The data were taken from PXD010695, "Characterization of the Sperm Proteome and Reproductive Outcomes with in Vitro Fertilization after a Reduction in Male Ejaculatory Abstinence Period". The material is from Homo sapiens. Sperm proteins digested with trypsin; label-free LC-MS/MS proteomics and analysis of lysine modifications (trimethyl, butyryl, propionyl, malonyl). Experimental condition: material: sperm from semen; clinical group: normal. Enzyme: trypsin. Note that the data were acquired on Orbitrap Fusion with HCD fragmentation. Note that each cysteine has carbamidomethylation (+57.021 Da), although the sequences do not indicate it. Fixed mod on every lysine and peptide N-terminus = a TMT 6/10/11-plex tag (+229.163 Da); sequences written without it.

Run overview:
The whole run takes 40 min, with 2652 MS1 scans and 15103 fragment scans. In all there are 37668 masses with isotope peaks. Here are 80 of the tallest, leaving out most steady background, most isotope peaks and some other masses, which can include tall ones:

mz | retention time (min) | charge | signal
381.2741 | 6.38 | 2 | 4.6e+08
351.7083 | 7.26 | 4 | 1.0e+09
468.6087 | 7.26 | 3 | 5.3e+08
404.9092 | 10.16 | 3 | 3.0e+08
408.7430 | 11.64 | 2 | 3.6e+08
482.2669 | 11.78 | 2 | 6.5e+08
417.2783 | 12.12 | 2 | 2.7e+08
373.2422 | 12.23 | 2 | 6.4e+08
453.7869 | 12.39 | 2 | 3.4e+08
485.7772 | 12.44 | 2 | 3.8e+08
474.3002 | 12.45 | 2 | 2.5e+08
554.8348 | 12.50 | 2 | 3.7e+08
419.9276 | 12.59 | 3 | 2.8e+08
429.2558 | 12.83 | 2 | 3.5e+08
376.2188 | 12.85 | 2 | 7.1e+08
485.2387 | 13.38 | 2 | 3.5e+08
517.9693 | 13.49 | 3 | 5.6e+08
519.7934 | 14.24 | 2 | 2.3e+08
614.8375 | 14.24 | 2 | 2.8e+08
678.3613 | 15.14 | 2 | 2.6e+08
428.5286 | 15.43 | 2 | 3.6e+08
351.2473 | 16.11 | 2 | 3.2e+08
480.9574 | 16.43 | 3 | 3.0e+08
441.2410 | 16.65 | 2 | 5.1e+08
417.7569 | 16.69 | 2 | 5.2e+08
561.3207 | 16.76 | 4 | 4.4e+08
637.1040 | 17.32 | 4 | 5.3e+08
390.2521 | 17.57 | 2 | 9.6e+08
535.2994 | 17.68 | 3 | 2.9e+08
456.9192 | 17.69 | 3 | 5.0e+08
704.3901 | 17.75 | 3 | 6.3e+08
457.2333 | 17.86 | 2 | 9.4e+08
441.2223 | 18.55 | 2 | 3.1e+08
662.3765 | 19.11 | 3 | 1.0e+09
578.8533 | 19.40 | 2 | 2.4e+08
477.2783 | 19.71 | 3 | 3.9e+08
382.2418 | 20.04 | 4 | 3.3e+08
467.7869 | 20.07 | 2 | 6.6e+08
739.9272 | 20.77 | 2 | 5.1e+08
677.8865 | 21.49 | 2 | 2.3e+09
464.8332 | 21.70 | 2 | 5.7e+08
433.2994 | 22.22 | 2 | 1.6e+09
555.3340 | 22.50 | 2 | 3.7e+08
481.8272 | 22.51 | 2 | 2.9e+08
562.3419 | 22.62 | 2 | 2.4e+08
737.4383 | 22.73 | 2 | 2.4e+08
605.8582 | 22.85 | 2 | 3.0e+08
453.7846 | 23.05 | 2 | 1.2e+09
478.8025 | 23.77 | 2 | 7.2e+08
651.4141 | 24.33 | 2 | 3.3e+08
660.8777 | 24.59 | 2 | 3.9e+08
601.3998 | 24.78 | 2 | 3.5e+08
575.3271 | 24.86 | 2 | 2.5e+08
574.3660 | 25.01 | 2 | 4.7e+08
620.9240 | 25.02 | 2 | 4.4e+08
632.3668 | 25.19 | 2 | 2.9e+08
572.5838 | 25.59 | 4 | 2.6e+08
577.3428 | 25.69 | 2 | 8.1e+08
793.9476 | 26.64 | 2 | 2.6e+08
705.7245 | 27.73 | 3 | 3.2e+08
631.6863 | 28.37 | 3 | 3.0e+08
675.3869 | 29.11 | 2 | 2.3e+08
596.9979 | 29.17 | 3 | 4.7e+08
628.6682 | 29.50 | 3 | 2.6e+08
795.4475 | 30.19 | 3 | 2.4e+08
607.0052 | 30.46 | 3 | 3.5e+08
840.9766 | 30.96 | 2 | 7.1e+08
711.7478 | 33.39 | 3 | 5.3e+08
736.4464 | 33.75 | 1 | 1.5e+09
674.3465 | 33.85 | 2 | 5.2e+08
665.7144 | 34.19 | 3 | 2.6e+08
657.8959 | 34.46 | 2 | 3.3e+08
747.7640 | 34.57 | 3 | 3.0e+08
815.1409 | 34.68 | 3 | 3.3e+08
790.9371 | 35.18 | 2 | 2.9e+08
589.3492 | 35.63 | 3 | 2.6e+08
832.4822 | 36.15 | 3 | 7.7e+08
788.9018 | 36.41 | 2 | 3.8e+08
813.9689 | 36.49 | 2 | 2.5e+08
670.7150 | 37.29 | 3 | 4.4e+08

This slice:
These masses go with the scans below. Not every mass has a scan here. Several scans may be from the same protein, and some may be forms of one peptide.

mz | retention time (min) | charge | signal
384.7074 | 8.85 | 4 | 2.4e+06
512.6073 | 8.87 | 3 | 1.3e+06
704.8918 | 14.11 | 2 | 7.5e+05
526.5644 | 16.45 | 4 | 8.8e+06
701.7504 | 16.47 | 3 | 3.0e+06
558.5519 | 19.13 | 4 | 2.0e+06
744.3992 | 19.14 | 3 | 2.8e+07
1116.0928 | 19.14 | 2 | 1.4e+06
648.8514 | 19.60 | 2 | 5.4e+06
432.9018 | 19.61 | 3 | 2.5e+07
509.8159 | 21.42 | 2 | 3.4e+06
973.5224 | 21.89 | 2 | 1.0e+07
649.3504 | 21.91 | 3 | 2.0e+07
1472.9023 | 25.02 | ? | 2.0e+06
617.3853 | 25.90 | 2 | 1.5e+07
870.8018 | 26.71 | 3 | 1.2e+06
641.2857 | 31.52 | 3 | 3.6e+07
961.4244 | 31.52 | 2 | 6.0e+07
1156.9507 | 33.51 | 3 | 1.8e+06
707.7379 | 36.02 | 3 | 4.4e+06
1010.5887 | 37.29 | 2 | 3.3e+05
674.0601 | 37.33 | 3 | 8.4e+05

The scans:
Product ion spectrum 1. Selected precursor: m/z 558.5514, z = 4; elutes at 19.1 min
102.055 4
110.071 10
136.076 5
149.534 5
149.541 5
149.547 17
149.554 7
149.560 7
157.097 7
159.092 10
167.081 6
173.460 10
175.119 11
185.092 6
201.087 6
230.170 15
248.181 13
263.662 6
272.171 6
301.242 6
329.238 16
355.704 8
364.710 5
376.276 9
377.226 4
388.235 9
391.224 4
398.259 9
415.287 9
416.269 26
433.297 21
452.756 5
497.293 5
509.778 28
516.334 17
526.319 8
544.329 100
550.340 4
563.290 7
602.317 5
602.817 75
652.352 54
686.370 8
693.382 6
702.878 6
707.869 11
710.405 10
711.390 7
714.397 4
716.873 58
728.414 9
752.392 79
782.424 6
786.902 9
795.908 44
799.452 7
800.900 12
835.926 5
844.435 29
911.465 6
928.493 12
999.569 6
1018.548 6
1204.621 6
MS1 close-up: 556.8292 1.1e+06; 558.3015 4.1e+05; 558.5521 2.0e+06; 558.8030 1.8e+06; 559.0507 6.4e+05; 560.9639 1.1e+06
Peaks accounted for: {"175.119": "y1", "388.235": "y4 2+", "452.756": "y5 2+", "1018.548": "y6", "509.778": "y6 2+", "1204.621": "y7", "602.817": "y7 2+", "652.352": "y8 2+", "716.873": "y9 2+", "752.392": "y10 2+", "795.908": "y11 2+", "844.435": "y12 2+", "563.290": "y12 3+", "329.238": "b1", "416.269": "b2", "544.329": "b3", "728.414": "b5", "799.452": "b6", "928.493": "b7", "707.869": "y9-H2O 2+", "786.902": "y11-H2O 2+", "835.926": "y12-NH3 2+", "398.259": "b2-H2O", "526.319": "b3-H2O", "710.405": "b5-H2O", "711.390": "b5-NH3", "782.424": "b6-NH3", "911.465": "b7-NH3", "301.242": "a1", "516.334": "a3", "157.097": "internal PS-CO", "167.081": "internal PS-H2O", "185.092": "internal PS", "201.087": "internal AE", "102.055": "imm E", "159.092": "imm W", "230.170": "whole tag"}
Match: VSQPSAEVWNENKER
Confidence: high, 99%
Protein: Golgi-associated RAB2 interactor protein 3 (GARIN3, Q8TC56)

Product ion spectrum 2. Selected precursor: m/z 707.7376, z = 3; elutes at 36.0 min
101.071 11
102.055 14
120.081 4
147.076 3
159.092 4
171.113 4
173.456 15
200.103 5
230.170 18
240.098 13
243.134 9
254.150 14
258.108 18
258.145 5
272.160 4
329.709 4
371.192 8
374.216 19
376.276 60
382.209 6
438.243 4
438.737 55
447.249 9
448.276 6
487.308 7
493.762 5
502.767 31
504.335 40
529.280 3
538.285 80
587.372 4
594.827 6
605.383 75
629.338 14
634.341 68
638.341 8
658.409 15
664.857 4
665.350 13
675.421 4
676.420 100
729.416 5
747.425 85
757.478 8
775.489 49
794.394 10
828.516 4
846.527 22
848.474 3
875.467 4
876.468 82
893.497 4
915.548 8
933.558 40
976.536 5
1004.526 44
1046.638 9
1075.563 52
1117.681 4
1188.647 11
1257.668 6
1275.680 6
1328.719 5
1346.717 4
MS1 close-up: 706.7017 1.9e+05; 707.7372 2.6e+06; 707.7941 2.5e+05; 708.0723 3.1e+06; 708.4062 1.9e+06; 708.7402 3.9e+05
Peaks accounted for: {"376.276": "y1", "504.335": "y2", "605.383": "y3", "676.420": "y4", "775.489": "y5", "846.527": "y6", "933.558": "y7", "1046.638": "y8", "1117.681": "y9", "448.276": "b2", "634.341": "b4", "747.425": "b5", "876.468": "b6", "1004.526": "b7", "1075.563": "b8", "1188.647": "b9", "1275.680": "b10", "1346.717": "b11", "487.308": "y2-NH3", "587.372": "y3-H2O", "658.409": "y4-H2O", "329.709": "y4-H2O 2+", "757.478": "y5-H2O", "828.516": "y6-H2O", "915.548": "y7-H2O", "729.416": "b5-H2O", "1257.668": "b10-H2O", "1328.719": "b11-H2O", "848.474": "a6", "976.536": "a7", "171.113": "internal AV", "200.103": "internal QA", "240.098": "internal EQ-H2O", "243.134": "internal EL", "254.150": "internal ALS-H2O", "258.108": "internal EQ", "258.145": "internal SAV", "272.160": "internal ALS", "371.192": "internal LEQ", "101.071": "imm Q", "102.055": "imm E", "120.081": "imm F", "230.170": "whole tag"}
Match: FAGELEQALSAVATQK
Confidence: high, 99%
Protein: Golgin subfamily A member 6-like protein 1 (GOLGA6L1, Q8N7Z2) (or a close relative)

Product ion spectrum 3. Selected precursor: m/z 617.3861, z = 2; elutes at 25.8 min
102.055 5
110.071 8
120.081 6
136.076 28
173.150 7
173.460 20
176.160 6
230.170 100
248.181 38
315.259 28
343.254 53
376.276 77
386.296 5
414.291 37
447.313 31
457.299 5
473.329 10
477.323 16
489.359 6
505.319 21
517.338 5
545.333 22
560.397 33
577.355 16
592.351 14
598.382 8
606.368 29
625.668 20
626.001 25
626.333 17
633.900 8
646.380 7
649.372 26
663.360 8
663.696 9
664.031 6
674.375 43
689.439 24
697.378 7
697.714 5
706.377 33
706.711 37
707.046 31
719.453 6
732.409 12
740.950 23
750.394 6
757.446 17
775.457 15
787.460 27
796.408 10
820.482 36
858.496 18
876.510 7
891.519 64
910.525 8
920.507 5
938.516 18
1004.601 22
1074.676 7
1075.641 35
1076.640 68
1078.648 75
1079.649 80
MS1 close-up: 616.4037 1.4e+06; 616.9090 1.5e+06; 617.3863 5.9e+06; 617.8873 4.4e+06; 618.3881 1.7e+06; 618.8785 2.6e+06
Peaks accounted for: {"376.276": "y1", "447.313": "y2", "560.397": "y3", "689.439": "y4", "820.482": "y5", "891.519": "y6", "343.254": "b1", "414.291": "b2", "545.333": "b3", "674.375": "b4", "787.460": "b5", "858.496": "b6", "315.259": "a1", "386.296": "a2", "517.338": "a3", "646.380": "a4", "102.055": "imm E", "230.170": "whole tag"}
Match: LAMELAK
Confidence: high, 99%
Protein: Meiosis-specific nuclear structural protein 1 (MNS1, Q8NEH6)

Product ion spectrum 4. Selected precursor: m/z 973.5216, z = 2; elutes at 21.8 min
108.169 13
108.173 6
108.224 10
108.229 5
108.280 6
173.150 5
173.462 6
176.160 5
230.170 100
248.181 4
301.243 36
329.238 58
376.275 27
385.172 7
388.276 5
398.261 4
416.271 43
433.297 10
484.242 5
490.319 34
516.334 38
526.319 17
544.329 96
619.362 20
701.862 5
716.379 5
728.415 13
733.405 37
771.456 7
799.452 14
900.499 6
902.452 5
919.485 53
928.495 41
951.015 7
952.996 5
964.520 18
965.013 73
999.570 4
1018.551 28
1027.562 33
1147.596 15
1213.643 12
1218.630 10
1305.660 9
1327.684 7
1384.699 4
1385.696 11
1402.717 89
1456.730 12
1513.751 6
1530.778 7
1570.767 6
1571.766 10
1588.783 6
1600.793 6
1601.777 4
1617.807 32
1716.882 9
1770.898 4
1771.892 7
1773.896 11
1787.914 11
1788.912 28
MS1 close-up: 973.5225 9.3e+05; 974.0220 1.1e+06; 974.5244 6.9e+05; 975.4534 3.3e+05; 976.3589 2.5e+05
Relative to scan 1, the neutral mass is about 285.15 Da lighter. Shared peaks include scan 1's b1, b2, b3, b5, b6 and b7. Moved by the same mass, divided by the ion's charge: scan 1's y6 to 733.405 (y4 here), y7 to 919.485 (y5 here), y12 2+ to 701.862 (y10 2+ here).
Peaks accounted for: {"376.275": "y1", "490.319": "y2", "619.362": "y3", "733.405": "y4", "919.485": "y5", "1018.551": "y6", "1147.596": "y7", "1218.630": "y8", "1305.660": "y9", "1402.717": "y10", "701.862": "y10 2+", "1530.778": "y11", "1617.807": "y12", "329.238": "b1", "416.271": "b2", "544.329": "b3", "728.415": "b5", "799.452": "b6", "928.495": "b7", "1027.562": "b8", "1213.643": "b9", "1327.684": "b10", "1456.730": "b11", "1570.767": "b12", "716.379": "y4-NH3", "902.452": "y5-NH3", "1384.699": "y10-H2O", "1385.696": "y10-NH3", "1513.751": "y11-NH3", "1600.793": "y12-NH3", "398.261": "b2-H2O", "526.319": "b3-H2O", "301.243": "a1", "388.276": "a2", "516.334": "a3", "771.456": "a6", "900.499": "a7", "999.570": "a8", "964.520": "parent-H2O 2+", "965.013": "parent-NH3 2+", "385.172": "internal PSAE", "484.242": "internal PSAEV", "230.170": "whole tag", "1571.766": "b12 isotope"}
Match: VSQPSAEVWNENK
Confidence: high, 99%
Protein: Golgi-associated RAB2 interactor protein 3 (GARIN3, Q8TC56)

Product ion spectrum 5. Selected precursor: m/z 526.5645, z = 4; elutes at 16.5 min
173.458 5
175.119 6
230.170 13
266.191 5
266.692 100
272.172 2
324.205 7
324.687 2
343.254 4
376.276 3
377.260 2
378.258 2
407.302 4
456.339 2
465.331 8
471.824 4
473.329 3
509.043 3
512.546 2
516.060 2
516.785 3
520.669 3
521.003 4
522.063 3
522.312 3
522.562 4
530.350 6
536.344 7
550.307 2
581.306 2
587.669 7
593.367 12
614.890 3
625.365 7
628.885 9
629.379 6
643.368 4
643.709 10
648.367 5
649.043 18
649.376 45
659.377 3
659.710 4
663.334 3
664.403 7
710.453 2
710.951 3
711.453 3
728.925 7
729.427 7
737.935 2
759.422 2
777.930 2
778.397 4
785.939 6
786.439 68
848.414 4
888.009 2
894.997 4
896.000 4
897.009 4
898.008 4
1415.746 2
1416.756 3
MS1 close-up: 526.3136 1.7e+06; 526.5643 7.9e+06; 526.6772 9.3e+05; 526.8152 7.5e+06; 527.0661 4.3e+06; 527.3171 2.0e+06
Peaks accounted for: {"175.119": "y1", "266.692": "y2 2+", "324.205": "y3 2+", "516.785": "y7 2+", "581.306": "y8 2+", "587.669": "y11 3+", "343.254": "b1", "456.339": "b2", "407.302": "b3 2+", "471.824": "b4 2+", "536.344": "b5 2+", "593.367": "b6 2+", "628.885": "b7 2+", "664.403": "b8 2+", "728.925": "b9 2+", "786.439": "b10 2+", "643.709": "b11 3+", "759.422": "y4-NH3", "777.930": "b10-NH3 2+", "522.063": "parent-H2O 4+", "522.312": "parent-NH3 4+", "230.170": "whole tag", "522.562": "parent-NH3 4+ isotope", "729.427": "b9 2+ isotope"}
Match: IIKEENAAEDKR
Confidence: high, 99%
Protein: Meiosis-specific nuclear structural protein 1 (MNS1, Q8NEH6)

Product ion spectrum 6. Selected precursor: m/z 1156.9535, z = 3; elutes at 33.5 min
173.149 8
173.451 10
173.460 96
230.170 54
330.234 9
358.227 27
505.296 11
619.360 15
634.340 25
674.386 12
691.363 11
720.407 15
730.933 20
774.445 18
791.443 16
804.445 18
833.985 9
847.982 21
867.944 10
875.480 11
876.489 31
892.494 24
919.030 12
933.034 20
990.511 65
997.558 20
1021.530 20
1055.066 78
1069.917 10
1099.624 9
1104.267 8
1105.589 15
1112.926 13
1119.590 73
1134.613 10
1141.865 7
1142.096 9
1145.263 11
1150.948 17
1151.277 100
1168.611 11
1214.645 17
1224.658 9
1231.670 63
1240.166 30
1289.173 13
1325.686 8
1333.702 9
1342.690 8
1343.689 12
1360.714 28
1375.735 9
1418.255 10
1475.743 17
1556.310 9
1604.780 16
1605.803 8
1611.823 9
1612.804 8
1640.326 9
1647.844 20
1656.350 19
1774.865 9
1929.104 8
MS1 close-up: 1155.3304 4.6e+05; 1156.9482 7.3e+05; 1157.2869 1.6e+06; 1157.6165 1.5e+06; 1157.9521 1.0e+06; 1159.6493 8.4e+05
Peaks accounted for: {"619.360": "y3", "720.407": "y4", "791.443": "y5", "892.494": "y6", "1021.530": "y7", "1134.613": "y8", "1231.670": "y9", "1360.714": "y10", "1475.743": "y11", "1604.780": "y12", "1240.166": "y18 2+", "1418.255": "y22 2+", "1556.310": "y24 2+", "358.227": "b1", "505.296": "b2", "634.340": "b3", "691.363": "b4", "804.445": "b5", "875.480": "b6", "990.511": "b7", "674.386": "b8 2+", "730.933": "b9 2+", "774.445": "b10 2+", "847.982": "b11 2+", "876.489": "b12 2+", "933.034": "b13 2+", "997.558": "b14 2+", "1055.066": "b15 2+", "1119.590": "b16 2+", "1224.658": "b18 2+", "1289.173": "b19 2+", "1214.645": "y9-NH3", "1342.690": "y10-H2O", "1343.689": "y10-NH3", "330.234": "a1", "1150.948": "parent-H2O 3+", "1151.277": "parent-NH3 3+", "230.170": "whole tag"}
Match: QFEGLADKLSFGLEDEPLETATKEN
Confidence: high, 99%
Protein: Erlin-2 (ERLIN2, O94905)

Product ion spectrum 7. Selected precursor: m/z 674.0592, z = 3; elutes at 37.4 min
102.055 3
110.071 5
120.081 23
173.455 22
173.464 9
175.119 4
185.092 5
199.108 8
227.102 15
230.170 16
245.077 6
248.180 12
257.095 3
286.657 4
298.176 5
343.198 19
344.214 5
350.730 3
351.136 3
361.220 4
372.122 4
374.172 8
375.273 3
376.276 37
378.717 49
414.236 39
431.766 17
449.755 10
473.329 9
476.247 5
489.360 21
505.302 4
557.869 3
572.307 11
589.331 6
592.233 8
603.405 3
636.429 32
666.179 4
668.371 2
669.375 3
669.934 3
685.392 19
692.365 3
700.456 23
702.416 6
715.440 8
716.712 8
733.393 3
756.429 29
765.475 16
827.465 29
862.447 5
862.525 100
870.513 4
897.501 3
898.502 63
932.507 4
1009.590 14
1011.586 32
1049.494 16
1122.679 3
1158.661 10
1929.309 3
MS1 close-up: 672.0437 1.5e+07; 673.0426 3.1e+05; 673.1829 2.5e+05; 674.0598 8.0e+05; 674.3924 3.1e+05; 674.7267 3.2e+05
Peaks accounted for: {"376.276": "y1", "489.360": "y2", "636.429": "y3", "765.475": "y4", "862.525": "y5", "431.766": "y5 2+", "1009.590": "y6", "505.302": "y6 2+", "1122.679": "y7", "344.214": "b1", "572.307": "b3", "685.392": "b4", "756.429": "b5", "827.465": "b6", "898.502": "b7", "1011.586": "b8", "1158.661": "b9", "668.371": "b4-NH3", "870.513": "a7", "199.108": "internal PE-CO", "227.102": "internal PE", "374.172": "internal FPE", "102.055": "imm E", "120.081": "imm F", "230.170": "whole tag"}
Match: NPMLAAALFPEFLK
Confidence: high, 99%
Protein: FHF complex subunit HOOK-interacting protein 1A (FHIP1A, Q05DH4)

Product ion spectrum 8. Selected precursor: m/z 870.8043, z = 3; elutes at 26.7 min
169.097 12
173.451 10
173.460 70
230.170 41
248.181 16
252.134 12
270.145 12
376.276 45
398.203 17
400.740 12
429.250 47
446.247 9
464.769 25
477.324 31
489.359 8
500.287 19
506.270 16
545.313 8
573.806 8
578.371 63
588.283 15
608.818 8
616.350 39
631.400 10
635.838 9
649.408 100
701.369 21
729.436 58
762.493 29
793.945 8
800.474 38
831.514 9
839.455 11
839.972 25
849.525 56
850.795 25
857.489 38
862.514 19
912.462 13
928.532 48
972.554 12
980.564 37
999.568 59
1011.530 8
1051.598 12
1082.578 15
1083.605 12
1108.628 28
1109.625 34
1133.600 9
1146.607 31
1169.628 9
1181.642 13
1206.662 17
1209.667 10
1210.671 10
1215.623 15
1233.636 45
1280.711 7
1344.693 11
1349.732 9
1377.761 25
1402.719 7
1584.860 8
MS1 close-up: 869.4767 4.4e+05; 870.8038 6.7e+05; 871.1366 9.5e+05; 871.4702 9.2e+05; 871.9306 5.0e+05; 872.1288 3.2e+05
Peaks accounted for: {"376.276": "y1", "477.324": "y2", "578.371": "y3", "649.408": "y4", "762.493": "y5", "849.525": "y6", "980.564": "y7", "1051.598": "y8", "1108.628": "y9", "1209.667": "y10", "1280.711": "y11", "1377.761": "y12", "446.247": "b2", "545.313": "b3", "616.350": "b4", "729.436": "b5", "800.474": "b6", "857.489": "b7", "928.532": "b8", "999.568": "b9", "1146.607": "b10", "1233.636": "b11", "631.400": "y4-H2O", "831.514": "y6-H2O", "1215.623": "b11-H2O", "169.097": "internal PA", "252.134": "internal PAT-H2O", "270.145": "internal PAT", "398.203": "internal PATGA", "230.170": "whole tag", "1109.625": "y9 isotope", "1210.671": "y10 isotope"}
Match: TDVAIAGAAM[Oxidation]SPATGAMSIATTK
Confidence: high, 99%
Protein: Golgi-associated RAB2 interactor protein 3 (GARIN3, Q8TC56)

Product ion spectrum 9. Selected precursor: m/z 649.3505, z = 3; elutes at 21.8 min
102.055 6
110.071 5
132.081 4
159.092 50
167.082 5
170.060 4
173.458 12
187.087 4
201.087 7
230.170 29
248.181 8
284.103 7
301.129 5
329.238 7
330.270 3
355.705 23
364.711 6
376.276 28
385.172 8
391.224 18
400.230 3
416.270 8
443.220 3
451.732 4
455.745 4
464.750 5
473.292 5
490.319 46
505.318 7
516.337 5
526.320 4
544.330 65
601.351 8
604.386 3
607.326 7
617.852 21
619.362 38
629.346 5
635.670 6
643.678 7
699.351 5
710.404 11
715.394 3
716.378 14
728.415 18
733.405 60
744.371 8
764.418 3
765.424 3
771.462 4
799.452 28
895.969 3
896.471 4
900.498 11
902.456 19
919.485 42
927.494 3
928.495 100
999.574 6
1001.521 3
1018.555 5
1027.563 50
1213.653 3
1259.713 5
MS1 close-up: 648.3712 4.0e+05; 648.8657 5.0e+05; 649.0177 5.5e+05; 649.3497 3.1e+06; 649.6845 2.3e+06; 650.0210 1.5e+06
The same neutral mass as scan 4, in a different charge state and at about the same time. The peaks in common include that scan's b8, b9, y1, y2, y3, y4, y5 and y6.
Peaks accounted for: {"376.276": "y1", "490.319": "y2", "619.362": "y3", "733.405": "y4", "919.485": "y5", "1018.555": "y6", "329.238": "b1", "416.270": "b2", "544.330": "b3", "728.415": "b5", "799.452": "b6", "928.495": "b7", "1027.563": "b8", "1213.653": "b9", "473.292": "y2-NH3", "601.351": "y3-H2O", "715.394": "y4-H2O", "716.378": "y4-NH3", "902.456": "y5-NH3", "451.732": "y5-NH3 2+", "1001.521": "y6-NH3", "526.320": "b3-H2O", "710.404": "b5-H2O", "516.337": "a3", "771.462": "a6", "900.498": "a7", "999.574": "a8", "643.678": "parent-NH3 3+", "201.087": "internal AE", "301.129": "internal WN", "385.172": "internal PSAE", "102.055": "imm E", "159.092": "imm W", "230.170": "whole tag"}
Match: VSQPSAEVWNENK
Confidence: high, 99%
Protein: Golgi-associated RAB2 interactor protein 3 (GARIN3, Q8TC56)

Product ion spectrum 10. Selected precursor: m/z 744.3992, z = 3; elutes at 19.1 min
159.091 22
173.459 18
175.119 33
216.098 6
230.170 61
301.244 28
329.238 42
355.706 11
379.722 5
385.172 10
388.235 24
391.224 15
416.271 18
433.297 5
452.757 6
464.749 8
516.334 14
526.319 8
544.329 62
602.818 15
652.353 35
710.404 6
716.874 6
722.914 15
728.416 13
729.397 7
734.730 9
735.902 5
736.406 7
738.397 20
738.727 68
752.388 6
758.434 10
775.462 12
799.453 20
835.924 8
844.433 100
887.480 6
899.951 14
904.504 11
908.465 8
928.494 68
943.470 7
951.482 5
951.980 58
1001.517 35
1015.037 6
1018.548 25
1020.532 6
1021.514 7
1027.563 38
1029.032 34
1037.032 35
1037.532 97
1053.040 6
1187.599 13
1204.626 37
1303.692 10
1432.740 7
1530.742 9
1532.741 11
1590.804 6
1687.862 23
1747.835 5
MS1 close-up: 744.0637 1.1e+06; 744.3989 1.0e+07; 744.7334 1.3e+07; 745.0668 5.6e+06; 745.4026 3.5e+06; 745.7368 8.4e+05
The same neutral mass as scan 1, at another charge and at about the same time. Shared peaks include that scan's y5 2+, y6, y7, y7 2+, y8 2+, y9 2+, y10 2+ and y12 2+.
Peaks accounted for: {"175.119": "y1", "775.462": "y4", "388.235": "y4 2+", "904.504": "y5", "452.757": "y5 2+", "1018.548": "y6", "1204.626": "y7", "602.818": "y7 2+", "1303.692": "y8", "652.353": "y8 2+", "1432.740": "y9", "716.874": "y9 2+", "752.388": "y10 2+", "1590.804": "y11", "1687.862": "y12", "844.433": "y12 2+", "908.465": "y13 2+", "951.980": "y14 2+", "329.238": "b1", "416.271": "b2", "544.329": "b3", "728.416": "b5", "799.453": "b6", "928.494": "b7", "1027.563": "b8", "1029.032": "b14 2+", "758.434": "y4-NH3", "379.722": "y4-NH3 2+", "887.480": "y5-NH3", "1001.517": "y6-NH3", "1187.599": "y7-NH3", "835.924": "y12-NH3 2+", "899.951": "y13-NH3 2+", "943.470": "y14-NH3 2+", "526.319": "b3-H2O", "710.404": "b5-H2O", "1020.532": "b14-NH3 2+", "301.244": "a1", "516.334": "a3", "738.397": "parent-H2O 3+", "738.727": "parent-NH3 3+", "216.098": "internal SQ", "385.172": "internal PSAE", "159.091": "imm W", "230.170": "whole tag"}
Match: VSQPSAEVWNENKER
Confidence: high, 99%
Protein: Golgi-associated RAB2 interactor protein 3 (GARIN3, Q8TC56)

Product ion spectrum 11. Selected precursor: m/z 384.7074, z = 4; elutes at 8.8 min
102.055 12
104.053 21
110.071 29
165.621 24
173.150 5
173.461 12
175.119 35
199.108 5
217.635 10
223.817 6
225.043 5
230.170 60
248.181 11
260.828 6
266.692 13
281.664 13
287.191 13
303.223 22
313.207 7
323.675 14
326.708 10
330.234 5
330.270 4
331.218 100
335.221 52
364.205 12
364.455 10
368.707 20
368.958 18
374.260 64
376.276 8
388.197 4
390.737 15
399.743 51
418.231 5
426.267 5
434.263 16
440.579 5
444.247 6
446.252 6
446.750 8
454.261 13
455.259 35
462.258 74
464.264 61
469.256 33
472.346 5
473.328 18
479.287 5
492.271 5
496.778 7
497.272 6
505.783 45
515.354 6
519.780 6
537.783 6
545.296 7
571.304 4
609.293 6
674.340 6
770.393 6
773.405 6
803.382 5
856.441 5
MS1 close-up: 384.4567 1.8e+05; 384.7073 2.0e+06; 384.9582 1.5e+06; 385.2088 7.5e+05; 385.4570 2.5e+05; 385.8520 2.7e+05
Peaks accounted for: {"175.119": "y1", "266.692": "y2 2+", "335.221": "y3 2+", "223.817": "y3 3+", "399.743": "y4 2+", "464.264": "y5 2+", "537.783": "y6 2+", "331.218": "b1", "462.258": "b2", "609.293": "b3", "515.354": "y2-NH3", "326.708": "y3-NH3 2+", "390.737": "y4-H2O 2+", "455.259": "y5-H2O 2+", "505.783": "y6-CH4SO 2+", "444.247": "b2-H2O", "545.296": "b3-CH4SO", "674.340": "b4-CH4SO", "803.382": "b5-CH4SO", "303.223": "a1", "434.263": "a2", "368.707": "parent-CH4SO 4+", "102.055": "imm E", "104.053": "imm M", "110.071": "imm H", "230.170": "whole tag", "368.958": "parent-CH4SO 4+ isotope"}
Match: TMM[Oxidation]EEHKR
Confidence: high, 99%
Protein: Meiosis-specific nuclear structural protein 1 (MNS1, Q8NEH6)

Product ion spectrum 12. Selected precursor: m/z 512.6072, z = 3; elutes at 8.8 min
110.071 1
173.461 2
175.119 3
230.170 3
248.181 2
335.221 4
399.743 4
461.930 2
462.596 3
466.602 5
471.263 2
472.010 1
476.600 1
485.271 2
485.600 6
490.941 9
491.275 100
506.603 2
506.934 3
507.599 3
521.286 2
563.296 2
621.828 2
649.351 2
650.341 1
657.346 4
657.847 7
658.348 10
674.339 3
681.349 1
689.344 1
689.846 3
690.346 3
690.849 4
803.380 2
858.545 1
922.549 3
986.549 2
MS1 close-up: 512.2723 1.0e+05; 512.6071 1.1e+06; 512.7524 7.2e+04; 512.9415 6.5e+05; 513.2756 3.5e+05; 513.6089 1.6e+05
Same neutral mass as scan 11, at another charge and at about the same time. A modification may sit on another residue here, which would move the fragments between the two sites. The peaks in common include scan 11's y1, y3 2+ and y4 2+.
Peaks accounted for: {"175.119": "y1", "335.221": "y3 2+", "399.743": "y4 2+", "681.349": "b7 2+", "674.339": "b4-CH4SO", "803.380": "b5-CH4SO", "491.275": "parent-CH4SO 3+", "506.603": "parent-H2O 3+", "506.934": "parent-NH3 3+", "110.071": "imm H", "230.170": "whole tag"}
Match: TM[Oxidation]MEEHKR
Confidence: low, 50%
Could also be: TMM[Oxidation]EEHKR (low, 40%)
The doubt is over which residue is modified.
Protein: Meiosis-specific nuclear structural protein 1 (MNS1, Q8NEH6)

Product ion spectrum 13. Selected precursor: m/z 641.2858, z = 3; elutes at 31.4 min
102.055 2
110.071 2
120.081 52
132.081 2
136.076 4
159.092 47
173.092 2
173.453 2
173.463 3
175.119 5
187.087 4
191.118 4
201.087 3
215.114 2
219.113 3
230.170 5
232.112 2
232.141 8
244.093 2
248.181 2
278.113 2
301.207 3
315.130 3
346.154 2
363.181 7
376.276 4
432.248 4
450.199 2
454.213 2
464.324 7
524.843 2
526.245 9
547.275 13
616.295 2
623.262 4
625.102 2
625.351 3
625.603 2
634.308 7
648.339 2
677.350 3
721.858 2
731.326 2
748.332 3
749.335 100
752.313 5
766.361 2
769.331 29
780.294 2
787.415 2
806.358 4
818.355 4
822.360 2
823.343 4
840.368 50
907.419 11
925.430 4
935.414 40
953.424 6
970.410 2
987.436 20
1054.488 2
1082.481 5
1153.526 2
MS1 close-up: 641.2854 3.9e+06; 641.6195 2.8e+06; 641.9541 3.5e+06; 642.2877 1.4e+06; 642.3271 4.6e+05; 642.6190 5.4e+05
Peaks accounted for: {"175.119": "y1", "232.141": "y2", "363.181": "y3", "526.245": "y4", "769.331": "y6", "840.368": "y7", "987.436": "y8", "301.207": "b1", "432.248": "b2", "547.275": "b3", "634.308": "b4", "749.335": "b5", "935.414": "b6", "1082.481": "b7", "1153.526": "b8", "215.114": "y2-NH3", "346.154": "y3-NH3", "623.262": "y5-NH3", "822.360": "y7-H2O", "823.343": "y7-NH3", "970.410": "y8-NH3", "616.295": "b4-H2O", "731.326": "b5-H2O", "907.419": "a6", "1054.488": "a7", "173.092": "internal AE-CO", "191.118": "internal FA-CO", "201.087": "internal AE", "219.113": "internal FA", "244.093": "internal EN", "278.113": "internal NY", "315.130": "internal AEN", "102.055": "imm E", "120.081": "imm F", "136.076": "imm Y", "159.092": "imm W", "230.170": "whole tag"}
Match: AMDSDWFAENYMGR
Confidence: high, 99%
Protein: Trifunctional enzyme subunit beta, mitochondrial (HADHB, P55084)

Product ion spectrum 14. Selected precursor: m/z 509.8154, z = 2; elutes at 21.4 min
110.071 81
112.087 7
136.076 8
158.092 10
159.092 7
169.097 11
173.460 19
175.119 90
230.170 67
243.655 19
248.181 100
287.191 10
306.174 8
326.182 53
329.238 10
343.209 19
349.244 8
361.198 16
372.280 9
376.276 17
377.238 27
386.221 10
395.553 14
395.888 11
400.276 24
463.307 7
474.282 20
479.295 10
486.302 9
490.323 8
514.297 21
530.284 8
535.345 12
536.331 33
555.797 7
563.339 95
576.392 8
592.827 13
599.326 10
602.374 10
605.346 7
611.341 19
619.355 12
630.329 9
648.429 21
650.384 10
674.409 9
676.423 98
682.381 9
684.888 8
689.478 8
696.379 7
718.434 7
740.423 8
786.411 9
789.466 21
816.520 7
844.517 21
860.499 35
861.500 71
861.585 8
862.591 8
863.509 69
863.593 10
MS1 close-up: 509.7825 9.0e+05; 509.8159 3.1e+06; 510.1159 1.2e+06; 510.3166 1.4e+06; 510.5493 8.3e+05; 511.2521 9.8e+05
Peaks accounted for: {"175.119": "y1", "343.209": "y3", "619.355": "y5", "287.191": "b1", "400.276": "b2", "563.339": "b3", "676.423": "b4", "844.517": "b6", "158.092": "y1-NH3", "326.182": "y3-NH3", "372.280": "a2", "535.345": "a3", "648.429": "a4", "816.520": "a6", "112.087": "imm R-NH3", "136.076": "imm Y", "230.170": "whole tag"}
Match: GLYIPAR
Confidence: fairly high, 95%
Protein: Intraflagellar transport protein 122 homolog (IFT122, Q9HBG6)

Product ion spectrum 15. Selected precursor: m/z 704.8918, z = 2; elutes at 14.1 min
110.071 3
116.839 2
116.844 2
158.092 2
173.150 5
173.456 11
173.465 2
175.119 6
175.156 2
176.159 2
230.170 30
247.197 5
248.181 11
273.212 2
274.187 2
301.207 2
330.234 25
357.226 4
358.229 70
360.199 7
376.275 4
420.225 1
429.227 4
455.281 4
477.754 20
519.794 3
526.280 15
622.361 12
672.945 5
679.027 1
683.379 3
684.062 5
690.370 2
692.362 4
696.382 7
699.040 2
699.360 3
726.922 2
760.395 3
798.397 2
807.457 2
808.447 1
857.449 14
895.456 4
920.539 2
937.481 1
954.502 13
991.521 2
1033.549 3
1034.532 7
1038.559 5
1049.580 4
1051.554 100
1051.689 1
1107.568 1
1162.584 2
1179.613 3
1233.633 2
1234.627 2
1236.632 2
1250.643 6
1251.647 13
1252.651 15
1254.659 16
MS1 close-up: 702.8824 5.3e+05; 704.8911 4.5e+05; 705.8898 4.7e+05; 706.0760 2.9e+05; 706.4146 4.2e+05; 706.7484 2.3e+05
Peaks accounted for: {"175.119": "y1", "360.199": "y3", "760.395": "y7", "857.449": "y8", "429.227": "y8 2+", "954.502": "y9", "477.754": "y9 2+", "1051.554": "y10", "526.280": "y10 2+", "358.229": "b1", "455.281": "b2", "807.457": "b6", "920.539": "b7", "1049.580": "b8", "158.092": "y1-NH3", "420.225": "y8-H2O 2+", "937.481": "y9-NH3", "1033.549": "y10-H2O", "1034.532": "y10-NH3", "330.234": "a1", "696.382": "parent-NH3 2+", "230.170": "whole tag"}
Match: QPPPGTLEQGR
Confidence: high, 99%
Protein: Phospholipase A and acyltransferase 5 (PLAAT5, Q96KN8)

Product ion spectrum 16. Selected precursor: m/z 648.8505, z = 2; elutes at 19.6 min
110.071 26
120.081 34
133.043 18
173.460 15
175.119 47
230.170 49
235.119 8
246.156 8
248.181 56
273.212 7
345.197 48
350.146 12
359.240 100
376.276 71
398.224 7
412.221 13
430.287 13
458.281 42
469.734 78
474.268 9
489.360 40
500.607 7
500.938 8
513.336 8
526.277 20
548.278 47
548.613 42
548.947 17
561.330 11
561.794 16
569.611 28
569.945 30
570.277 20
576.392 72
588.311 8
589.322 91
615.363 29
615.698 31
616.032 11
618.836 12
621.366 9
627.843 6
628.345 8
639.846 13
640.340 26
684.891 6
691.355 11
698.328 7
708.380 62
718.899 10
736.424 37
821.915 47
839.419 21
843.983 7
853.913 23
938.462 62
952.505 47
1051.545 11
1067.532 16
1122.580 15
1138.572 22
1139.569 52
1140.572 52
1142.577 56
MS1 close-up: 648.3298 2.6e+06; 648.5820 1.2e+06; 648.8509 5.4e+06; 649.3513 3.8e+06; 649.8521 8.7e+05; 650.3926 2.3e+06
Peaks accounted for: {"175.119": "y1", "246.156": "y2", "359.240": "y3", "474.268": "y4", "708.380": "y6", "839.419": "y7", "952.505": "y8", "345.197": "b1", "458.281": "b2", "589.322": "b3", "412.221": "b5 2+", "938.462": "b6", "469.734": "b6 2+", "1051.545": "b7", "526.277": "b7 2+", "1122.580": "b8", "561.794": "b8 2+", "691.355": "y6-NH3", "430.287": "a2", "561.330": "a3", "639.846": "parent-H2O 2+", "640.340": "parent-NH3 2+", "235.119": "internal PH", "350.146": "internal PHD", "110.071": "imm H", "230.170": "whole tag"}
Match: DLMPHDLAR
Confidence: high, 99%
Protein: Trifunctional enzyme subunit beta, mitochondrial (HADHB, P55084)

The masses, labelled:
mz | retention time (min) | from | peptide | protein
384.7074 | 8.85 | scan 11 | TMM[Oxidation]EEHKR | MNS1
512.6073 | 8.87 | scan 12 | TM[Oxidation]MEEHKR (site uncertain) | MNS1
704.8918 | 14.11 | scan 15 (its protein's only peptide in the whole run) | QPPPGTLEQGR | PLAAT5 (rests on one peptide)
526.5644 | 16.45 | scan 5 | IIKEENAAEDKR | MNS1
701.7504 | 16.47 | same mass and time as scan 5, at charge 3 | IIKEENAAEDKR | MNS1
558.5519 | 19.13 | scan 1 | VSQPSAEVWNENKER | GARIN3
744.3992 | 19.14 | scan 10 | VSQPSAEVWNENKER | GARIN3
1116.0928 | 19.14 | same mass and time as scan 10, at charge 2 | VSQPSAEVWNENKER | GARIN3
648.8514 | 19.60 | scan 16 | DLMPHDLAR | HADHB
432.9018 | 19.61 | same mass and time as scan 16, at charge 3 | DLMPHDLAR | HADHB
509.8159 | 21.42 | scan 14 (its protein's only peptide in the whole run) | GLYIPAR | IFT122 (rests on one peptide)
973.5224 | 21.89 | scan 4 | VSQPSAEVWNENK | GARIN3
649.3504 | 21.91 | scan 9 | VSQPSAEVWNENK | GARIN3
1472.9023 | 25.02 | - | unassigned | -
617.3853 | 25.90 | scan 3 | LAMELAK | MNS1
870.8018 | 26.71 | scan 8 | TDVAIAGAAM[Oxidation]SPATGAMSIATTK | GARIN3
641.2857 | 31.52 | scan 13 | AMDSDWFAENYMGR | HADHB
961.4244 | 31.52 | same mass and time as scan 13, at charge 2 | AMDSDWFAENYMGR | HADHB
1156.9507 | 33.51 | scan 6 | QFEGLADKLSFGLEDEPLETATKEN | ERLIN2
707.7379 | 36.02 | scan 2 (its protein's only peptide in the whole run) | FAGELEQALSAVATQK | GOLGA6L1 (or a close relative) (rests on one peptide)
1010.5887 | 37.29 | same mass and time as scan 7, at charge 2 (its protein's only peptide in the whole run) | NPMLAAALFPEFLK | FHIP1A (rests on one peptide)
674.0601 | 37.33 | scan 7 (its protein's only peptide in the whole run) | NPMLAAALFPEFLK | FHIP1A (rests on one peptide)

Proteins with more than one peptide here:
- Scans 1, 4, 8, 9 and 10: 3 peptides of Golgi-associated RAB2 interactor protein 3 (GARIN3, Q8TC56). These scans cover residues 280-302 and 417-431 of its 605 residues.
- Scans 3, 5, 11 and 12: 3 peptides of Meiosis-specific nuclear structural protein 1 (MNS1, Q8NEH6). These scans cover residues 93-99 and 161-180 of its 495 residues.
- Scans 13 and 16: 2 peptides of Trifunctional enzyme subunit beta, mitochondrial (HADHB, P55084). These scans cover residues 73-81 and 392-405 of its 474 residues.